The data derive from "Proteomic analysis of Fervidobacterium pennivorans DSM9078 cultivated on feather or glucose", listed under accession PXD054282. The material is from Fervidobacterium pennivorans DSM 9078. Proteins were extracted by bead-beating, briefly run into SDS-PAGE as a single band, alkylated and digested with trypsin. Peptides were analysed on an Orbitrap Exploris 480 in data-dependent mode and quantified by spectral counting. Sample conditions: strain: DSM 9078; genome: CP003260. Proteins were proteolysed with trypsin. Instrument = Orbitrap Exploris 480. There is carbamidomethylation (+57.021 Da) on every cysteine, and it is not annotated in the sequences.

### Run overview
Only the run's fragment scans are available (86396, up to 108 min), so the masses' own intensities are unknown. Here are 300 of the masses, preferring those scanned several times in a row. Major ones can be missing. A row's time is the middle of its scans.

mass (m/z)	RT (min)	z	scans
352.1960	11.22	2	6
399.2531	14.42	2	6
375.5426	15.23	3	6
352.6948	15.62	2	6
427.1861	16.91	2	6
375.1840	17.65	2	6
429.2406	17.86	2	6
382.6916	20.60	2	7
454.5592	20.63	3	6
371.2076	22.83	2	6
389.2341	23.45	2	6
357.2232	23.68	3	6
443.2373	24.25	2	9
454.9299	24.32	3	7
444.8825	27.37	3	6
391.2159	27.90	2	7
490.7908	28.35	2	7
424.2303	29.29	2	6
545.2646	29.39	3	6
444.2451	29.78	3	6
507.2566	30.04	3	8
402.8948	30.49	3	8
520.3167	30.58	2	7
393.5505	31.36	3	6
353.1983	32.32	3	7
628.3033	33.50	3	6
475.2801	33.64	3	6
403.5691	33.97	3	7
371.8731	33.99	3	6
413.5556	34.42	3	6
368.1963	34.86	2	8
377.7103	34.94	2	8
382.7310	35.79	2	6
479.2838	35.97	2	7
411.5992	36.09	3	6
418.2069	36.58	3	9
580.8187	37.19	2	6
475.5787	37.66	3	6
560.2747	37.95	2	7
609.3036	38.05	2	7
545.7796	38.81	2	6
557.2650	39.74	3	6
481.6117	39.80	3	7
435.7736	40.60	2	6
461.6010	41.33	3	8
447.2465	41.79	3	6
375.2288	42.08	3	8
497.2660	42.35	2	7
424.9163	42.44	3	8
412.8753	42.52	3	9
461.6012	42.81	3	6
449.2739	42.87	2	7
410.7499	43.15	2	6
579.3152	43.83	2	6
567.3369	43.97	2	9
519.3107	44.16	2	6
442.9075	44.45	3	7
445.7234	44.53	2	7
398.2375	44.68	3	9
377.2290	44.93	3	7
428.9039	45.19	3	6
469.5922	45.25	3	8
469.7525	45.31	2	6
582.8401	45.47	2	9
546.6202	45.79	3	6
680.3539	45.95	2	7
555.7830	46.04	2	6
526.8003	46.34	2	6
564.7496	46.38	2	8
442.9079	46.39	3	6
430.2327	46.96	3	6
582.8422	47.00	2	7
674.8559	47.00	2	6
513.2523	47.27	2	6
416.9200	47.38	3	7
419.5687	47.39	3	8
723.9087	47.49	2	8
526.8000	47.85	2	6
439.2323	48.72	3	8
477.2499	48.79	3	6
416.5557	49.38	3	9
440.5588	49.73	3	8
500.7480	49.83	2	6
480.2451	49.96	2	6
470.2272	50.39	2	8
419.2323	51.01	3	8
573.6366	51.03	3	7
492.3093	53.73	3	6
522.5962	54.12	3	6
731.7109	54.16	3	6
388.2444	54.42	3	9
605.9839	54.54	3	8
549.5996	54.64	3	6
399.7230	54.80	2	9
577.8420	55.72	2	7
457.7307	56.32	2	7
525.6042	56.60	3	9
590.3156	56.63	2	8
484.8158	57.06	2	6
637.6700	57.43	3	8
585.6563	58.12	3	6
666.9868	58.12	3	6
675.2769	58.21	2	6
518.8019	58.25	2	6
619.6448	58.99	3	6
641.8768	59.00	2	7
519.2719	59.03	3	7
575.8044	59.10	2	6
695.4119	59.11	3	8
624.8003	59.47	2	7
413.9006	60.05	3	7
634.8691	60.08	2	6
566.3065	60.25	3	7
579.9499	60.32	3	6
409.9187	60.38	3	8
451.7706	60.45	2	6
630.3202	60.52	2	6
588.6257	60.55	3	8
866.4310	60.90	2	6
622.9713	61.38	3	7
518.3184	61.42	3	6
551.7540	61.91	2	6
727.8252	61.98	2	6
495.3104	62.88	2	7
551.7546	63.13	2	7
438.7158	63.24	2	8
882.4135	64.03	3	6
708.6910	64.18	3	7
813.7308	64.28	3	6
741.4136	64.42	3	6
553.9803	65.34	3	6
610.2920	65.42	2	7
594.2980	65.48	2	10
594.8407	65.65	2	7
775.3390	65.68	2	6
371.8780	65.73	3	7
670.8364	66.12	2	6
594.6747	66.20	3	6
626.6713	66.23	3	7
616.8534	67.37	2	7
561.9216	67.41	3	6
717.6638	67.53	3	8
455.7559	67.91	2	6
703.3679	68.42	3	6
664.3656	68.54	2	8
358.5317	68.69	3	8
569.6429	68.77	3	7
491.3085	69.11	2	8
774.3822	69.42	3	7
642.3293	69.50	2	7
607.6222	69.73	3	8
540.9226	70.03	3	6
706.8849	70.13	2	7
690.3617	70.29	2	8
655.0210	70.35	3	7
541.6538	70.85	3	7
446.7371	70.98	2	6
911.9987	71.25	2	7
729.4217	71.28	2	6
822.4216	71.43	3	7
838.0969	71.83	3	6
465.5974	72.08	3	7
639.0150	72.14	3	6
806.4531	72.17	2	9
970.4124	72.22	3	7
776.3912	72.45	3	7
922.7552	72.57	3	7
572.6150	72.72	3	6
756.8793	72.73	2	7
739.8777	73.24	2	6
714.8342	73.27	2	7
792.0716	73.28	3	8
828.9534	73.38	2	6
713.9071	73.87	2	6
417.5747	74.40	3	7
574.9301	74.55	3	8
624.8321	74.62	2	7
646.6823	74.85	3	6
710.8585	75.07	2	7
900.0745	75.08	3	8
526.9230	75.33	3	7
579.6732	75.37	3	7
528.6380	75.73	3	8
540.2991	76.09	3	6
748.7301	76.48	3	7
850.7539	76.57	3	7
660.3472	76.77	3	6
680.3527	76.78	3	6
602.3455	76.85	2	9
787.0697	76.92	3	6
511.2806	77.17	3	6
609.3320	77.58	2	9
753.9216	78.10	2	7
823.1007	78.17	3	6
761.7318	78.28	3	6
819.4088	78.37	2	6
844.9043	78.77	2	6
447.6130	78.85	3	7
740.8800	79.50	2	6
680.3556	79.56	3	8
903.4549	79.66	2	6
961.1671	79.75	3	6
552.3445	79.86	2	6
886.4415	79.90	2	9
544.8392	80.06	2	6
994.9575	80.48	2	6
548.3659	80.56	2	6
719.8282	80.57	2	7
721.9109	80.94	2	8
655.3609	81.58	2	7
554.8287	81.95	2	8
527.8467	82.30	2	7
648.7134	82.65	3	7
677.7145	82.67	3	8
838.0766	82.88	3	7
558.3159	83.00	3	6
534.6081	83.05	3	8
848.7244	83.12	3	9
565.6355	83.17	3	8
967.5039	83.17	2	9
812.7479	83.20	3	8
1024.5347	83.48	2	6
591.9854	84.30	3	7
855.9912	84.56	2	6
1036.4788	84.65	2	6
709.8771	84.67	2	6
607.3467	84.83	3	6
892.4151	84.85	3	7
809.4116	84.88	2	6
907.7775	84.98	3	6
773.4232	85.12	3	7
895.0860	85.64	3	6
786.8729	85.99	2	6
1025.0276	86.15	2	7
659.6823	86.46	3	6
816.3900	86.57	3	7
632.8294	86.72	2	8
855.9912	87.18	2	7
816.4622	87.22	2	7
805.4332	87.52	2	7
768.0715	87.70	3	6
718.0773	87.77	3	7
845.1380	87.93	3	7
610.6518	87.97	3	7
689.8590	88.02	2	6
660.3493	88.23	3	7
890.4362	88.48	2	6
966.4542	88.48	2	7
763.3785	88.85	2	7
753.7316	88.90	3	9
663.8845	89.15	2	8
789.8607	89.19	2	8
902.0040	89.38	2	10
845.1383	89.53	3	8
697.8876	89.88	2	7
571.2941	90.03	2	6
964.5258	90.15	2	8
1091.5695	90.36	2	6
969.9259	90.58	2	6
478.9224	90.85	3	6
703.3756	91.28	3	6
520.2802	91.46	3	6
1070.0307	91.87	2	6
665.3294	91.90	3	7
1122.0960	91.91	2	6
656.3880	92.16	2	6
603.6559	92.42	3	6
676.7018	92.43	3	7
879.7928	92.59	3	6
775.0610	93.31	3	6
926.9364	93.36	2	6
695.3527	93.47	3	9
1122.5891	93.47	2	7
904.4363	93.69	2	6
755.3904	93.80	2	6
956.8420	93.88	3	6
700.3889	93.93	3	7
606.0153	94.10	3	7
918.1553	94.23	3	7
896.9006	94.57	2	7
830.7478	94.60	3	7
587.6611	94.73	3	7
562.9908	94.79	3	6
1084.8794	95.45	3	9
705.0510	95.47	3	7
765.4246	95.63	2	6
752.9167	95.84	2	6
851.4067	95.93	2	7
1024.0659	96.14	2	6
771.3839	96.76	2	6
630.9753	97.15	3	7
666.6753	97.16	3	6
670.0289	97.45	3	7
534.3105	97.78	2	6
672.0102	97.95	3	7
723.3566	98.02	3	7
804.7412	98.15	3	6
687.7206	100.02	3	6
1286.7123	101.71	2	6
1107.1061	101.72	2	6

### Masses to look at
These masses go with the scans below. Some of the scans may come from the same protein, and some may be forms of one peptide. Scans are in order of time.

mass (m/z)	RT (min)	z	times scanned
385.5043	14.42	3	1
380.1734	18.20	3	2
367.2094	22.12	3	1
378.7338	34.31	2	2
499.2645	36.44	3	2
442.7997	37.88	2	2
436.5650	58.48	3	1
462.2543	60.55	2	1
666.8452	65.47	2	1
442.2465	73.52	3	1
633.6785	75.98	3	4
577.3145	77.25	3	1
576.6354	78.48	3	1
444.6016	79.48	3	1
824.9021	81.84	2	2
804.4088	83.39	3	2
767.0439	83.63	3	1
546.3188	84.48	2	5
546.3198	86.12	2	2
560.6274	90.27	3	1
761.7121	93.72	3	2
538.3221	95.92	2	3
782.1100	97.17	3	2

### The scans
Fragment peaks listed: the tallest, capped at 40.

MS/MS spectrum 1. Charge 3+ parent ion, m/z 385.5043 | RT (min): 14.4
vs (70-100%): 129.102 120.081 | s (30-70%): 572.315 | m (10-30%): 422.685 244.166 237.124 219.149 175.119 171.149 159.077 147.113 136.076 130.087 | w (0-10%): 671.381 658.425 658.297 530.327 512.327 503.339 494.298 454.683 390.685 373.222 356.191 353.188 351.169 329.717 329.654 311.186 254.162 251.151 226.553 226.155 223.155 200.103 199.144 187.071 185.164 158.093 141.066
Peak assignments: y1 at 147.113, y3 at 351.169, y8++ at 454.683, y1-H2O at 129.102, y1-NH3 at 130.087, y6-CH4SO at 658.297, y8-CH4SO++ at 422.685, a2 at 219.149, imm F at 120.081
First choice: FVGEM[Oxidation]SHGM[Oxidation]K (prob. 0.90)
Protein: ABC-type multidrug transport system, ATPase component (Ferpe_0801, H9UBM4)

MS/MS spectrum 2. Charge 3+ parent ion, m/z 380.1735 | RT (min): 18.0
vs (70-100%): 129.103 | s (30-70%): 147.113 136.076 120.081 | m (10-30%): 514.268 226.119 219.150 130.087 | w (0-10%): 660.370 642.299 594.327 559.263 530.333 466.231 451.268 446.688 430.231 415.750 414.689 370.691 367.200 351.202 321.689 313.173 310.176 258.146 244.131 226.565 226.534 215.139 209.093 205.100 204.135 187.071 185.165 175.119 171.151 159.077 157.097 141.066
Peak assignments: y1 at 147.113, y5 at 559.263, y8++ at 446.688, y1-H2O at 129.103, y1-NH3 at 130.087, y6-CH4SO at 642.299, y8-CH4SO++ at 414.689, a2 at 219.150, imm F at 120.081
First choice: FVGEM[Oxidation]SHGMK (prob. 0.90)
Protein: ABC-type multidrug transport system, ATPase component (Ferpe_0801, H9UBM4)

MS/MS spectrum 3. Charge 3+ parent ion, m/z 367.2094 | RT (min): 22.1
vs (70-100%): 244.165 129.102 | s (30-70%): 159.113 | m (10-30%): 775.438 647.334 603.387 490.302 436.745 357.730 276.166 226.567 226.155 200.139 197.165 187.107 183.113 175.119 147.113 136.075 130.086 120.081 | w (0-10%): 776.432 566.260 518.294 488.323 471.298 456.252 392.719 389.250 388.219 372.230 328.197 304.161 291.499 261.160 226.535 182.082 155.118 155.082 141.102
Peak assignments: y1 at 175.119, y2 at 276.166, y3 at 389.250, y4 at 518.294, y5 at 647.334, y6 at 775.438, y6++ at 388.219, y7++ at 436.745, y7+++ at 291.499, a2 at 200.139
First choice: NLPKEEITR (prob. 0.99)
Protein: Metal-dependent hydrolase, beta-lactamase superfamily III (Ferpe_1433, H9UDB1)

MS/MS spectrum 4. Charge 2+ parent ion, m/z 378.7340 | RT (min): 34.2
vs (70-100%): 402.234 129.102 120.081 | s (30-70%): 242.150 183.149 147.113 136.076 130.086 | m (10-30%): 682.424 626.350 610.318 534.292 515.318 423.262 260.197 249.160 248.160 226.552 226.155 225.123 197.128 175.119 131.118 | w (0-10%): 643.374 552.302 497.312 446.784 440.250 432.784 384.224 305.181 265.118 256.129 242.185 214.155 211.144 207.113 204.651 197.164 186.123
Peak assignments: y1 at 147.113, y2 at 248.160, y3 at 305.181, y4 at 402.234, y5 at 515.318, y6 at 643.374, b2 at 242.150, y1-H2O at 129.102, y1-NH3 at 130.086, y4-H2O at 384.224, y5-H2O at 497.312, y5-H2O++ at 249.160, y6-NH3 at 626.350, b2-NH3 at 225.123, a2 at 214.155, internal-PGT at 256.129
First choice: IQIPGTK (prob. 0.99)
Protein: Metal-dependent hydrolase, beta-lactamase superfamily III (Ferpe_1433, H9UDB1)

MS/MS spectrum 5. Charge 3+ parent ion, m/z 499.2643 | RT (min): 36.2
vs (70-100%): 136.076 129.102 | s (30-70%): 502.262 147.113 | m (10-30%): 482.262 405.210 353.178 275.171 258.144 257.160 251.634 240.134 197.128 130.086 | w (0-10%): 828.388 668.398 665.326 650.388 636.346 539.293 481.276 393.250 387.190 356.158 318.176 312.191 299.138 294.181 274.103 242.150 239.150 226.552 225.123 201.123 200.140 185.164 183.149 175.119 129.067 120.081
Peak assignments: y1 at 147.113, y3 at 318.176, y4 at 405.210, y5 at 502.262, y5++ at 251.634, y6 at 665.326, y7 at 828.388, b2 at 258.144, b6 at 668.398, y1-H2O at 129.102, y1-NH3 at 130.086, b2-H2O at 240.134, b6-H2O at 650.388, internal-TV at 201.123, internal-PLT-H2O at 294.181, internal-PLT at 312.191, internal-PSGN at 356.158, imm Y at 136.076
First choice: EKPLTVYYPSGNK (prob. 0.99)
Protein: Metal-dependent hydrolase, beta-lactamase superfamily III (Ferpe_1433, H9UDB1)

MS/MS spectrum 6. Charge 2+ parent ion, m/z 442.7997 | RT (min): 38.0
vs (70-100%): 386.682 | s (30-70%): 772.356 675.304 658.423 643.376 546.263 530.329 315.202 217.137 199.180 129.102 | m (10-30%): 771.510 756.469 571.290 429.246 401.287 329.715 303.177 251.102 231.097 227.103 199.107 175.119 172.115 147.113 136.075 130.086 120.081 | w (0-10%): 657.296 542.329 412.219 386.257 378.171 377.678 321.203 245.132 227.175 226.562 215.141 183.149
Peak assignments: y1 at 175.119, y3 at 401.287, y4 at 530.329, y5 at 658.423, y5++ at 329.715, y6 at 771.510, y6++ at 386.257, b2 at 227.175, y5-NH3++ at 321.203, a2 at 199.180
First choice: ILKELLR (prob. 0.85)
Protein: ABC-type multidrug transport system, ATPase component (Ferpe_0801, H9UBM4)

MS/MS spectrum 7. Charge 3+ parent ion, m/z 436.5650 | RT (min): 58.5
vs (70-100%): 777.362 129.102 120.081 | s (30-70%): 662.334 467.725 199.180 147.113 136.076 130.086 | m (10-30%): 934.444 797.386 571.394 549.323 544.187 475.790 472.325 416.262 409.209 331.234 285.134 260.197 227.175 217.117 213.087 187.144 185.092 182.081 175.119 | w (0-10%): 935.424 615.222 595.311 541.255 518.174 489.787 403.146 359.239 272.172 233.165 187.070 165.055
Peak assignments: y1 at 147.113, y2 at 260.197, y6 at 797.386, y7 at 934.444, y7++ at 467.725, y8++ at 541.255, b2 at 227.175, y1-H2O at 129.102, y1-NH3 at 130.086, a2 at 199.180, imm F at 120.081
First choice: ILFHECTFLK (prob. 0.99)
Protein: Metal-dependent hydrolase, beta-lactamase superfamily III (Ferpe_1433, H9UDB1)

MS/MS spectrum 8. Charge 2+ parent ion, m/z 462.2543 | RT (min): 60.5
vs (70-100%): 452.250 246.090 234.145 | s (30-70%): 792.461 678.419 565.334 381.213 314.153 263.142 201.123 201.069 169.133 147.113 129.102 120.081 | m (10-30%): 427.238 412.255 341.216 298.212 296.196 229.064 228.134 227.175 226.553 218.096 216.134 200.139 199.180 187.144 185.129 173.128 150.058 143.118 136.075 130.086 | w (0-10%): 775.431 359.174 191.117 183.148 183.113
Peak assignments: y1 at 147.113, y2 at 234.145, y3 at 381.213, y4 at 452.250, y5 at 565.334, y6 at 678.419, y7 at 792.461, b2 at 246.090, b3 at 359.174, y1-H2O at 129.102, y1-NH3 at 130.086, y2-H2O at 216.134, y7-NH3 at 775.431, b2-NH3 at 229.064, a2 at 218.096, internal-IA at 185.129, internal-II-CO at 199.180, internal-NI-CO at 200.139, internal-II at 227.175, internal-NI at 228.134, internal-IIA at 298.212, internal-NII at 341.216, internal-NIIA at 412.255, imm F at 120.081
First choice: MNIIAFSK (prob. 0.99)
Protein: Metal-dependent hydrolase, beta-lactamase superfamily III (Ferpe_1433, H9UDB1)

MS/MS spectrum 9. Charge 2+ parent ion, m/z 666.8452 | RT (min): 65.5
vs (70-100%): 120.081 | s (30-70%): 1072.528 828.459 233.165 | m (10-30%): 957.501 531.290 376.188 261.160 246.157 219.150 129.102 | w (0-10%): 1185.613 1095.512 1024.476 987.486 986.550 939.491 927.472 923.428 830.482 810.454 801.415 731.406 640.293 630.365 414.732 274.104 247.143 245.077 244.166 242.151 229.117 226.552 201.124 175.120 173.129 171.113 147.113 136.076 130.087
Peak assignments: y1 at 175.120, y2 at 246.157, y5 at 531.290, y7 at 731.406, y8 at 828.459, y8++ at 414.732, y9 at 957.501, y10 at 1072.528, y11 at 1185.613, b2 at 261.160, b3 at 376.188, y8-H2O at 810.454, y9-H2O at 939.491, a2 at 233.165, internal-GL at 171.113, internal-TV-CO at 173.129, internal-TV at 201.124, internal-LD at 229.117, internal-DE at 245.077, imm F at 120.081
First choice: FLDEPTVGLDAR (prob. 0.99)
Protein: ABC-type multidrug transport system, ATPase component (Ferpe_0801, H9UBM4)

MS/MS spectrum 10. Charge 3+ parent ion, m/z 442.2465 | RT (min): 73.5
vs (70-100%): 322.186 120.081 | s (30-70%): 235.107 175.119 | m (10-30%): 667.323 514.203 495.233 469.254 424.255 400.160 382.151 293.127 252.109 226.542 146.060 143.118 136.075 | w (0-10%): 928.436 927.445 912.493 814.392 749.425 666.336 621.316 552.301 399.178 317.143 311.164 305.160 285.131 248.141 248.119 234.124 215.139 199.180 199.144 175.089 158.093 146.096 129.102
Peak assignments: y6 at 749.425, y7 at 912.493, y1-H2O at 129.102, a2 at 143.118, imm F at 120.081, imm Y at 136.075
First choice: GIELYADFLRK (prob. 0.50) / KLLEDFEKFR (prob. 0.05)
Protein: Metal-dependent hydrolase, beta-lactamase superfamily III (Ferpe_1433, H9UDB1), if the peptide is right

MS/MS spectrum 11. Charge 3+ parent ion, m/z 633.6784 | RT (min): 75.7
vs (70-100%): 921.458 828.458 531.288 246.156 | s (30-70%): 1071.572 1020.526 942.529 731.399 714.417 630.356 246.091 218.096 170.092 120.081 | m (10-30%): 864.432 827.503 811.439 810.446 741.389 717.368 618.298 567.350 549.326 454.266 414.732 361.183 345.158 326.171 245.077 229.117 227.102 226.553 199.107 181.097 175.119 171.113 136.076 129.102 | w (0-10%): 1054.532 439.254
Relative to scan 9, this peptide measures about 566.34 Da heavier. Recurring here: scan 9's y1, y2, y5, y7, y8 and y8++. Shifted by that mass: that scan's b2 to 827.503 (b7 here), b3 to 942.529 (b8 here).
Peak assignments: y1 at 175.119, y2 at 246.156, y3 at 361.183, y3++ at 181.097, y5 at 531.288, y6 at 630.356, y7 at 731.399, y8 at 828.458, y8++ at 414.732, b4 at 454.266, b5 at 567.350, b6 at 714.417, b7 at 827.503, b8 at 942.529, b9 at 1071.572, y8-H2O at 810.446, internal-GL at 171.113, internal-PT at 199.107, internal-PE at 227.102, internal-EV at 229.117, internal-DE at 245.077, internal-PEV at 326.171, internal-PEVL at 439.254, imm F at 120.081
First choice: KPEVLFLDEPTVGLDAR (prob. 0.99)
Protein: ABC-type multidrug transport system, ATPase component (Ferpe_0801, H9UBM4)

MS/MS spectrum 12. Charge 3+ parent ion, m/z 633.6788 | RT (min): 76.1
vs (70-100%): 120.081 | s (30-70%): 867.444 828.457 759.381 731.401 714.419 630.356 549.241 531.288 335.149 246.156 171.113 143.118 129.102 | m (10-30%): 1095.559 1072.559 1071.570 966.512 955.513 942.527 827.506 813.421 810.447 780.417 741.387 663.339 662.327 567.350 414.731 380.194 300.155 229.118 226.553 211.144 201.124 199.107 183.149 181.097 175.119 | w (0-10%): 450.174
The same precursor as scan 11 and at about the same time. The peaks in common include that scan's y1, y2, y3++, y5, y6, y7, y8 and y8++.
Peak assignments: y1 at 175.119, y2 at 246.156, y3++ at 181.097, y5 at 531.288, y6 at 630.356, y7 at 731.401, y8 at 828.457, y8++ at 414.731, b5 at 567.350, b6 at 714.419, b7 at 827.506, b8 at 942.527, b9 at 1071.570, y8-H2O at 810.447, internal-PT at 199.107, internal-TV at 201.124, internal-EV at 229.118, imm F at 120.081
First choice: KPEVLFLDEPTVGLDAR (prob. 0.99)
Protein: ABC-type multidrug transport system, ATPase component (Ferpe_0801, H9UBM4)
Probable co-eluting peptide: GLEVSYDELLK/2 at m/z 633.33, with b2 at 171.113, b3 at 300.155, y6 at 780.417, y7 at 867.444, y8 at 966.512, y9 at 1095.559

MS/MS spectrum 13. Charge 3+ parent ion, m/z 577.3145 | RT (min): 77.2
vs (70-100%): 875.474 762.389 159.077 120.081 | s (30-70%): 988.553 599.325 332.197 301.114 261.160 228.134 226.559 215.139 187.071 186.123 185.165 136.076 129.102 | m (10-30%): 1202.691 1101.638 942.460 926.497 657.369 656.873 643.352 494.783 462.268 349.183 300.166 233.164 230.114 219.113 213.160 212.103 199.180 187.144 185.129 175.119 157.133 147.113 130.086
Peak assignments: y1 at 175.119, y3 at 349.183, y4 at 462.268, y5 at 599.325, y5++ at 300.166, y6 at 762.389, y7 at 875.474, y8 at 988.553, y8++ at 494.783, y9 at 1101.638, y10 at 1202.691, b2 at 187.071, b3 at 301.114, y11-H2O++ at 656.873, y11-NH3++ at 657.369, a2 at 159.077, internal-TL-CO at 187.144, internal-QT-H2O at 212.103, internal-TL at 215.139, internal-VQ at 228.134, internal-QT at 230.114, imm Y at 136.076
First choice: DANVQTLILYHISSR (prob. 0.99)
Protein: Metal-dependent hydrolase, beta-lactamase superfamily III (Ferpe_1433, H9UDB1)

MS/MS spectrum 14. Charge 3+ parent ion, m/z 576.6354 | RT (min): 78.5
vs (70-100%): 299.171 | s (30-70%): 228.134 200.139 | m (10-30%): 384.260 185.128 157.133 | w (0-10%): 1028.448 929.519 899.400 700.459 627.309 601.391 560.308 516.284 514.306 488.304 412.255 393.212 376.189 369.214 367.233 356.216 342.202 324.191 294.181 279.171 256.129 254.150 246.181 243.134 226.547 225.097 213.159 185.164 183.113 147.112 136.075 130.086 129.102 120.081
Peak assignments: y1 at 147.112, y2 at 246.181, y4 at 488.304, y5 at 601.391, y6 at 700.459, b8 at 899.400, b9 at 1028.448, y1-H2O at 129.102, y1-NH3 at 130.086, imm F at 120.081
First choice: FNNHASLDEVIELVK (prob. 0.90)
Protein: Metal-dependent hydrolase, beta-lactamase superfamily III (Ferpe_1433, H9UDB1)

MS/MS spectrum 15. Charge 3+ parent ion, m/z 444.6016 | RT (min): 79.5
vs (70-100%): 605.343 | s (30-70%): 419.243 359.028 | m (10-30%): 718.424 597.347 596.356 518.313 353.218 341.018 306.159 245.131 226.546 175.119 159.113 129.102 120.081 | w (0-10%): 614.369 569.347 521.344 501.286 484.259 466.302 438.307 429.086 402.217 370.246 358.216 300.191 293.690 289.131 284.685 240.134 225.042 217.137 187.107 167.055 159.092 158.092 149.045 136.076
Peak assignments: y1 at 175.119, y2 at 306.159, y3 at 419.243, y4 at 518.313, y5 at 605.343, y6 at 718.424, b3 at 370.246, b4 at 501.286, b5 at 614.369, y1-NH3 at 158.092, y2-NH3 at 289.131, y3-NH3 at 402.217, b2-NH3 at 240.134, b2-H2O++ at 120.081, b3-NH3 at 353.218, b4-NH3 at 484.259, b5-H2O at 596.356, b5-NH3 at 597.347, internal-SV-CO at 159.113, internal-SV at 187.107, internal-LM-CO at 217.137, internal-LM at 245.131, internal-ISV at 300.191, internal-LML at 358.216
First choice: QKLMLISVLMR (prob. 0.99)
Protein: ABC-type multidrug transport system, ATPase component (Ferpe_0801, H9UBM4)

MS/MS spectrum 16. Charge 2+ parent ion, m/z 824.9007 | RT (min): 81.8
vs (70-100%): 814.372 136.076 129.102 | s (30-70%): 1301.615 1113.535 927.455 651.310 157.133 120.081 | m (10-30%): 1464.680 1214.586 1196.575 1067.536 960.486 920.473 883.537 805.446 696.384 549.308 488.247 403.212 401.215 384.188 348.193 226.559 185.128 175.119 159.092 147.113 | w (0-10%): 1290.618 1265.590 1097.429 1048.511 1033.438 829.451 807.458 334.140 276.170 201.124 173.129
Peak assignments: y1 at 175.119, y3 at 401.215, y4 at 488.247, y5 at 651.310, y6 at 814.372, y7 at 927.455, y8 at 1113.535, y9 at 1214.586, y10 at 1301.615, y11 at 1464.680, b2 at 185.128, b3 at 348.193, y3-NH3 at 384.188, y9-H2O at 1196.575, a2 at 157.133, imm Y at 136.076, imm W at 159.092
First choice: ALYSTWIYYSPER (prob. 0.99)
Protein: Metal-dependent hydrolase, beta-lactamase superfamily III (Ferpe_1433, H9UDB1)

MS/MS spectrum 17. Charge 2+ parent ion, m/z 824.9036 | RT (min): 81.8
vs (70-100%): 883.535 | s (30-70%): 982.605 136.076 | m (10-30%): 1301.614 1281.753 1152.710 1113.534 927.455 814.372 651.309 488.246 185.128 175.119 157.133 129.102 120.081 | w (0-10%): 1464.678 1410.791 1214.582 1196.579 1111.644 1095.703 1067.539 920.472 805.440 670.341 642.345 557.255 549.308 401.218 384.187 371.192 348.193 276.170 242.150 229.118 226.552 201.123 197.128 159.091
The same precursor as scan 16 and at about the same time. Shared peaks include scan 16's y4, y5, y6, y7, y8, y9, y10 and y11.
Peak assignments: y1 at 175.119, y3 at 401.218, y4 at 488.246, y5 at 651.309, y6 at 814.372, y7 at 927.455, y8 at 1113.534, y9 at 1214.582, y10 at 1301.614, y11 at 1464.678, b2 at 185.128, b3 at 348.193, y3-NH3 at 384.187, y9-H2O at 1196.579, a2 at 157.133, imm Y at 136.076, imm W at 159.091
First choice: ALYSTWIYYSPER (prob. 0.99)
Protein: Metal-dependent hydrolase, beta-lactamase superfamily III (Ferpe_1433, H9UDB1)

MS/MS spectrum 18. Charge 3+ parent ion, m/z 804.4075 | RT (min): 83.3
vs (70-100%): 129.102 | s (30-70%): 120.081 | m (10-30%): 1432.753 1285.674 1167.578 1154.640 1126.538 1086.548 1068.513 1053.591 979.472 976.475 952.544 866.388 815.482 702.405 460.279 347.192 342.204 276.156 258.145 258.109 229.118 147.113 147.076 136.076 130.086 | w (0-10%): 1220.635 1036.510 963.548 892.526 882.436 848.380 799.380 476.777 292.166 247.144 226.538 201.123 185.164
Peak assignments: y1 at 147.113, y2 at 276.156, y3 at 347.192, y4 at 460.279, y6 at 702.405, y7 at 815.482, y8 at 952.544, y8++ at 476.777, y9 at 1053.591, y10 at 1154.640, y11 at 1285.674, y12 at 1432.753, b2 at 292.166, b8 at 866.388, b9 at 979.472, b10 at 1126.538, b17++ at 976.475, y1-H2O at 129.102, y1-NH3 at 130.086, y2-H2O at 258.145, b8-H2O at 848.380, imm F at 120.081, imm Y at 136.076
First choice: KYADEGTTIFMTTHILEIAEK (prob. 0.99)
Protein: ABC-type multidrug transport system, ATPase component (Ferpe_0801, H9UBM4)
Probable co-eluting peptide: EVLVVWNDTYITR/2 at m/z 804.43, with b2 at 229.118, b3 at 342.204, y7 at 882.436, y8 at 1068.513, y9 at 1167.578

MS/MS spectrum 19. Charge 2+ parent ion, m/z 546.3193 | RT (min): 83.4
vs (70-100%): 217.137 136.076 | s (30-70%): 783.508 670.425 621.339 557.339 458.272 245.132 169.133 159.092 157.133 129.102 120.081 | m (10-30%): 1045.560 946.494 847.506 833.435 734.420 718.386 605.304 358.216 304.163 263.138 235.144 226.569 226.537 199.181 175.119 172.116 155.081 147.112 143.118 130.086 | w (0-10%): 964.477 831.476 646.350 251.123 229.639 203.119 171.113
Peak assignments: y1 at 175.119, y5 at 621.339, y6 at 734.420, y7 at 847.506, b2 at 245.132, b3 at 358.216, y7-CH4SO at 783.508, a2 at 217.137
First choice: LMLISVLM[Oxidation]R (prob. 0.99)
Protein: ABC-type multidrug transport system, ATPase component (Ferpe_0801, H9UBM4)
Probable co-eluting peptide: KSEVIFEMLVPSVR/3 at m/z 545.30, with y4 at 458.272, y5 at 557.339, y6 at 670.425, b7 at 833.435, b8 at 964.477

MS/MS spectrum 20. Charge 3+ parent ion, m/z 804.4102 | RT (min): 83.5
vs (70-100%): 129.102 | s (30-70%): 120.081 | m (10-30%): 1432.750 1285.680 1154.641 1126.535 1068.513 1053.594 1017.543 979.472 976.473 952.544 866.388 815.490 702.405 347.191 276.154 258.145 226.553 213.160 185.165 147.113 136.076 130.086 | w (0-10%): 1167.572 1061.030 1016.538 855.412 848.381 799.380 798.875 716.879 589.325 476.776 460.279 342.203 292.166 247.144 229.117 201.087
The same precursor as scan 18 and at about the same time. Recurring here: scan 18's y6, y7, y8, y8++, y9, y10, y11 and y12.
Peak assignments: y1 at 147.113, y2 at 276.154, y3 at 347.191, y4 at 460.279, y5 at 589.325, y6 at 702.405, y7 at 815.490, y8 at 952.544, y8++ at 476.776, y9 at 1053.594, y10 at 1154.641, y11 at 1285.680, y12 at 1432.750, y12++ at 716.879, b2 at 292.166, b8 at 866.388, b9 at 979.472, b10 at 1126.535, b14++ at 798.875, b15++ at 855.412, b17++ at 976.473, y1-H2O at 129.102, y1-NH3 at 130.086, y2-H2O at 258.145, b8-H2O at 848.381, internal-AE at 201.087, imm F at 120.081, imm Y at 136.076, b14++ 13C at 799.380
First choice: KYADEGTTIFMTTHILEIAEK (prob. 0.99)
Protein: ABC-type multidrug transport system, ATPase component (Ferpe_0801, H9UBM4)

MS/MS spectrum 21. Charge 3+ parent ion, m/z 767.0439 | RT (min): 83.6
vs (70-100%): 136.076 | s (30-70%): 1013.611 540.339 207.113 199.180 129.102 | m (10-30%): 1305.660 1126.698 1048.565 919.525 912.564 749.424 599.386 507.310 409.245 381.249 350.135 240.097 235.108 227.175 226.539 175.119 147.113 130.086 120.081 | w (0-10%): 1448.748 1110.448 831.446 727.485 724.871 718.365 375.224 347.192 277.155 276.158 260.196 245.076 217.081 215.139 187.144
Against scan 18, this peptide measures about 112.09 Da lighter. Recurring here: that scan's y1, y2 and y3.
Peak assignments: y1 at 147.113, y2 at 276.158, y3 at 347.192, y12 at 1448.748, y12++ at 724.871, b2 at 235.108, b3 at 350.135, y1-H2O at 129.102, y1-NH3 at 130.086, a2 at 207.113, imm F at 120.081, imm Y at 136.076
First choice: YADEGTTIFM[Oxidation]TTHILEIAEK (prob. 0.90)
Protein: ABC-type multidrug transport system, ATPase component (Ferpe_0801, H9UBM4)
Probable co-eluting peptide: LIEQEGINFIDLK/2 at m/z 766.42, with b2 at 227.175, y2 at 260.196, y3 at 375.224, y6 at 749.424, y8 at 919.525, y9 at 1048.565, y11 at 1305.660

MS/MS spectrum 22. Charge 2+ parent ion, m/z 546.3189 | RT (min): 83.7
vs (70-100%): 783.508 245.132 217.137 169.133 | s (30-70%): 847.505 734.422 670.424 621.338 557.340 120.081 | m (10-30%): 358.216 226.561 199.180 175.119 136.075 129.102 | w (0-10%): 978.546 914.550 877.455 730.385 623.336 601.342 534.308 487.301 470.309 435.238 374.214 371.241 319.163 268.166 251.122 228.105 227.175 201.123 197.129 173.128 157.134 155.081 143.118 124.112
The same precursor as scan 19 and at about the same time. Recurring here: scan 19's b2, b3, y1, y5, y6 and y7.
Peak assignments: y1 at 175.119, y3 at 435.238, y4 at 534.308, y5 at 621.338, y6 at 734.422, y7 at 847.505, y8 at 978.546, b2 at 245.132, b3 at 358.216, y3-CH4SO at 371.241, y4-CH4SO at 470.309, y5-CH4SO at 557.340, y6-CH4SO at 670.424, y7-CH4SO at 783.508, y8-CH4SO at 914.550, a2 at 217.137, internal-IS-CO at 173.128, internal-LI-CO at 199.180, internal-IS at 201.123, internal-LI at 227.175
First choice: LMLISVLM[Oxidation]R (prob. 0.99)
Protein: ABC-type multidrug transport system, ATPase component (Ferpe_0801, H9UBM4)

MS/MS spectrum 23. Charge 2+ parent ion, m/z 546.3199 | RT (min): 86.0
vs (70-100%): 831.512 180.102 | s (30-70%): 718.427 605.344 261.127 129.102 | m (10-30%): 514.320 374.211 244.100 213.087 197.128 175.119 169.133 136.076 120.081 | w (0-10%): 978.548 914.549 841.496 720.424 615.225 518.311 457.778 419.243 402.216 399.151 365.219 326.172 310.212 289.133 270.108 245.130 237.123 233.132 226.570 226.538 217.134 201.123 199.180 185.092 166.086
Against scan 15, this peptide measures about 240.16 Da lighter. Shared peaks include that scan's y1, y3, y4, y5 and y6. Moved by the same mass: that scan's b4 to 261.127 (b2 here), b5 to 374.211 (b3 here).
Peak assignments: y1 at 175.119, y3 at 419.243, y4 at 518.311, y5 at 605.344, y6 at 718.427, y7 at 831.512, y8 at 978.548, b2 at 261.127, b3 at 374.211, y2-NH3 at 289.133, y3-NH3 at 402.216, y8-CH4SO at 914.549, b2-CH4SO at 197.128, b3-CH4SO at 310.212, a2 at 233.132, precursor-CH4SO++ at 514.320, internal-IS at 201.123, internal-LM at 245.130
First choice: LM[Oxidation]LISVLMR (prob. 0.99)
Protein: ABC-type multidrug transport system, ATPase component (Ferpe_0801, H9UBM4)

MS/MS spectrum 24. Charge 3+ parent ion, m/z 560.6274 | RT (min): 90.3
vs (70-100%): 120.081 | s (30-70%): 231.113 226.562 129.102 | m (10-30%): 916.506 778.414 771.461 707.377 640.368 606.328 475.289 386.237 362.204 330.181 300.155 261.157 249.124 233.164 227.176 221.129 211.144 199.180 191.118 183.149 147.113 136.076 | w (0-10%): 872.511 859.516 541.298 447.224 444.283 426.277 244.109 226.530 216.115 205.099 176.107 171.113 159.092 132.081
Peak assignments: y1 at 147.113, y2 at 261.157, y3 at 362.204, y4 at 475.289, y5 at 606.328, y6 at 707.377, y7 at 778.414, b2 at 227.176, y1-H2O at 129.102, a2 at 199.180, internal-LFDA at 447.224, imm F at 120.081
First choice: ILFDAGEGVATMLTNK (prob. 0.99)
Protein: Metal-dependent hydrolase, beta-lactamase superfamily III (Ferpe_1433, H9UDB1)

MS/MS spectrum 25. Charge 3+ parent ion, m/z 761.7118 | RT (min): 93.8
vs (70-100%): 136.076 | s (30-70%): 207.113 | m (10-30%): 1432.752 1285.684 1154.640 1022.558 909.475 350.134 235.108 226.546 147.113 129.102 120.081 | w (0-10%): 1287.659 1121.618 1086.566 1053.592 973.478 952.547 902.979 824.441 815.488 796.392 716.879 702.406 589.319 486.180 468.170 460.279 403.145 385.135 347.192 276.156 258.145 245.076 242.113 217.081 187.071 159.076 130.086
Relative to scan 21, the neutral mass is about 16.00 Da lighter. Recurring here: scan 21's b2, b3, y1, y2 and y3. Shifted by that mass, divided by the ion's charge: scan 21's y12 to 1432.752, y12++ to 716.879.
Peak assignments: y1 at 147.113, y2 at 276.156, y3 at 347.192, y4 at 460.279, y5 at 589.319, y6 at 702.406, y7 at 815.488, y8 at 952.547, y9 at 1053.592, y10 at 1154.640, y11 at 1285.684, y12 at 1432.752, y12++ at 716.879, y16++ at 902.979, b2 at 235.108, b3 at 350.134, y1-H2O at 129.102, y1-NH3 at 130.086, y2-H2O at 258.145, a2 at 207.113, internal-GT at 159.076, internal-DE-CO at 217.081, internal-DE at 245.076, imm F at 120.081, imm Y at 136.076
First choice: YADEGTTIFMTTHILEIAEK (prob. 0.99)
Protein: ABC-type multidrug transport system, ATPase component (Ferpe_0801, H9UBM4)
Probable co-eluting peptide: GESEVIIEEFMIK/2 at m/z 762.38, with b2 at 187.071, b4 at 403.145, y6 at 796.392, y7 at 909.475, y8 at 1022.558

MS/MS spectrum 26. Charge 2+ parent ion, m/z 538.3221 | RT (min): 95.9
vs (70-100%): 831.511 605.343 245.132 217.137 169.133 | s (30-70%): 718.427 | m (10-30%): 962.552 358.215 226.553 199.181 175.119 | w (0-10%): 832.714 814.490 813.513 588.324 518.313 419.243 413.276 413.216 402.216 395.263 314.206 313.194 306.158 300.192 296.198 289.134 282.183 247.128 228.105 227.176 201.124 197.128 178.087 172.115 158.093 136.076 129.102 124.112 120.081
Against scan 22, the neutral mass is about 15.99 Da lighter. The peaks in common include that scan's b2, b3 and y1. Moved by the same mass: that scan's y3 to 419.243, y4 to 518.313, y5 to 605.343, y6 to 718.427, y7 to 831.511.
Peak assignments: y1 at 175.119, y2 at 306.158, y3 at 419.243, y4 at 518.313, y5 at 605.343, y6 at 718.427, y7 at 831.511, y8 at 962.552, b2 at 245.132, b3 at 358.215, y1-NH3 at 158.093, y2-NH3 at 289.134, y3-NH3 at 402.216, y7-NH3 at 814.490, a2 at 217.137, internal-LI-CO at 199.181, internal-IS at 201.124, internal-LI at 227.176, internal-ISV-H2O at 282.183, internal-LIS-H2O at 296.198, internal-ISV at 300.192, internal-LIS at 314.206, internal-LISV at 413.276
First choice: LMLISVLMR (prob. 0.99)
Protein: ABC-type multidrug transport system, ATPase component (Ferpe_0801, H9UBM4)

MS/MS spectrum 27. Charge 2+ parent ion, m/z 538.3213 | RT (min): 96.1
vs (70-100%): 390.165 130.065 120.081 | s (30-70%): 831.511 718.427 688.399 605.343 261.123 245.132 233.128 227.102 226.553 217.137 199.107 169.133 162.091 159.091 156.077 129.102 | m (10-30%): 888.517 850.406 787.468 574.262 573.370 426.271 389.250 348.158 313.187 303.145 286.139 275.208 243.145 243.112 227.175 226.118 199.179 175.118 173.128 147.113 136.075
Same precursor as scan 26 and at about the same time. Shared peaks include scan 26's b2, y1, y5, y6 and y7.
Peak assignments: y1 at 175.118, y5 at 605.343, y6 at 718.427, y7 at 831.511, b2 at 245.132, a2 at 217.137
First choice: LMLISVLMR (prob. 0.99)
Protein: ABC-type multidrug transport system, ATPase component (Ferpe_0801, H9UBM4)

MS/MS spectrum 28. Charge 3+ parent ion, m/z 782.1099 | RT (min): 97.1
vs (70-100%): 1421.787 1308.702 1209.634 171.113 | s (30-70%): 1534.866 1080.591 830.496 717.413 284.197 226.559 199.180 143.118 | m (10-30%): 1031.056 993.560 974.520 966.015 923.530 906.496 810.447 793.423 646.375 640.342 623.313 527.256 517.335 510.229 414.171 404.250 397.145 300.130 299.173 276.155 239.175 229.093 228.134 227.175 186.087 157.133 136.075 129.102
Peak assignments: y2 at 276.155, y3 at 404.250, y4 at 517.335, y5 at 646.375, y6 at 717.413, y7 at 830.496, y8 at 993.560, y9 at 1080.591, y10 at 1209.634, y11 at 1308.702, y12 at 1421.787, y13 at 1534.866, y17++ at 974.520, y18++ at 1031.056, b2 at 171.113, b3 at 284.197, b8 at 810.447, b9 at 923.530, y1-H2O at 129.102, y17-NH3++ at 966.015, b8-NH3 at 793.423, b9-NH3 at 906.496, a2 at 143.118, internal-GQ at 186.087, internal-II-CO at 199.180, internal-II at 227.175, internal-IN at 228.134, internal-NN at 229.093, internal-GQI at 299.173, internal-NGQ at 300.130, internal-NNGQ at 414.171, imm Y at 136.075
First choice: VAIINNGQIIVESYIAELKEK (prob. 0.99)
Protein: ABC-type multidrug transport system, ATPase component (Ferpe_0801, H9UBM4)

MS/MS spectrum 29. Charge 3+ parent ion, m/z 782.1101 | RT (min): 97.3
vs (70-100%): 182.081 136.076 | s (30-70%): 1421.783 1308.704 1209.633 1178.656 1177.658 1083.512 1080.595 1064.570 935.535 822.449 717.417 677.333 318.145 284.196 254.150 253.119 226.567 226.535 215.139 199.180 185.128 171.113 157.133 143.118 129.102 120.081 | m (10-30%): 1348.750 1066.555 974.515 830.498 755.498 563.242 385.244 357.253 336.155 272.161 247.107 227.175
The same precursor as scan 28 and at about the same time. Shared peaks include scan 28's b3, y6, y7, y9, y10, y11, y12 and y17++.
Peak assignments: y6 at 717.417, y7 at 830.498, y9 at 1080.595, y10 at 1209.633, y11 at 1308.704, y12 at 1421.783, y17++ at 974.515, b2 at 171.113, b3 at 284.196, y1-H2O at 129.102, a2 at 143.118, imm Y at 136.076
First choice: VAIINNGQIIVESYIAELKEK (prob. 0.90)
Protein: ABC-type multidrug transport system, ATPase component (Ferpe_0801, H9UBM4)
Probable co-eluting peptide: LTGIIEIQFGTTIR/2 at m/z 781.45, with b2 at 215.139, b3 at 272.161, b4 at 385.244, y7 at 822.449, y8 at 935.535, y9 at 1064.570, y10 at 1177.658

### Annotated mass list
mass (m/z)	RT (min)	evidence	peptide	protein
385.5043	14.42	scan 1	FVGEM[Oxidation]SHGM[Oxidation]K	ABC-type multidrug transport system, ATPase component (H9UBM4)
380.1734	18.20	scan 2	FVGEM[Oxidation]SHGMK	ABC-type multidrug transport system, ATPase component (H9UBM4)
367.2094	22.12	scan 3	NLPKEEITR	Metal-dependent hydrolase, beta-lactamase superfamily III (H9UDB1)
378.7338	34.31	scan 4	IQIPGTK	Metal-dependent hydrolase, beta-lactamase superfamily III (H9UDB1)
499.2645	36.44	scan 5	EKPLTVYYPSGNK	Metal-dependent hydrolase, beta-lactamase superfamily III (H9UDB1)
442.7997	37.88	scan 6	ILKELLR	ABC-type multidrug transport system, ATPase component (H9UBM4)
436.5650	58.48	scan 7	ILFHECTFLK	Metal-dependent hydrolase, beta-lactamase superfamily III (H9UDB1)
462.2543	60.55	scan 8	MNIIAFSK	Metal-dependent hydrolase, beta-lactamase superfamily III (H9UDB1)
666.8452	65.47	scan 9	FLDEPTVGLDAR	ABC-type multidrug transport system, ATPase component (H9UBM4)
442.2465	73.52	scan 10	GIELYADFLRK (uncertain)	Metal-dependent hydrolase, beta-lactamase superfamily III (H9UDB1), if the peptide is right
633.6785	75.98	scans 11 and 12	KPEVLFLDEPTVGLDAR	ABC-type multidrug transport system, ATPase component (H9UBM4)
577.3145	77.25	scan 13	DANVQTLILYHISSR	Metal-dependent hydrolase, beta-lactamase superfamily III (H9UDB1)
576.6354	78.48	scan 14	FNNHASLDEVIELVK	Metal-dependent hydrolase, beta-lactamase superfamily III (H9UDB1)
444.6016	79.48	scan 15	QKLMLISVLMR	ABC-type multidrug transport system, ATPase component (H9UBM4)
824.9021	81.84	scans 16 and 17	ALYSTWIYYSPER	Metal-dependent hydrolase, beta-lactamase superfamily III (H9UDB1)
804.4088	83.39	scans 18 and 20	KYADEGTTIFMTTHILEIAEK	ABC-type multidrug transport system, ATPase component (H9UBM4)
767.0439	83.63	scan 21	YADEGTTIFM[Oxidation]TTHILEIAEK	ABC-type multidrug transport system, ATPase component (H9UBM4)
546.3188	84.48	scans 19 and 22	LMLISVLM[Oxidation]R	ABC-type multidrug transport system, ATPase component (H9UBM4)
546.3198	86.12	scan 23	LM[Oxidation]LISVLMR	ABC-type multidrug transport system, ATPase component (H9UBM4)
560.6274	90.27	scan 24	ILFDAGEGVATMLTNK	Metal-dependent hydrolase, beta-lactamase superfamily III (H9UDB1)
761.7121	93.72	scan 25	YADEGTTIFMTTHILEIAEK	ABC-type multidrug transport system, ATPase component (H9UBM4)
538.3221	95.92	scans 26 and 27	LMLISVLMR	ABC-type multidrug transport system, ATPase component (H9UBM4)
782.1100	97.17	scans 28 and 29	VAIINNGQIIVESYIAELKEK	ABC-type multidrug transport system, ATPase component (H9UBM4)

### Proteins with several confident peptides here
- Scans 1, 2, 6, 9, 11, 12, 15, 18, 19, 20, 21, 22, 23, 25, 26, 27, 28 and 29: 9 peptides of ABC-type multidrug transport system, ATPase component (Ferpe_0801, H9UBM4). These scans cover residues 132-169, 173-200 and 205-225 of its 250 residues.
- Scans 3, 4, 5, 7, 8, 13, 14, 16, 17 and 24: 9 peptides of Metal-dependent hydrolase, beta-lactamase superfamily III (Ferpe_1433, H9UDB1). These scans cover residues 1-37, 72-84, 158-166, 204-213, 219-248 and 260-266 of its 278 residues. Scan 10 may belong here too.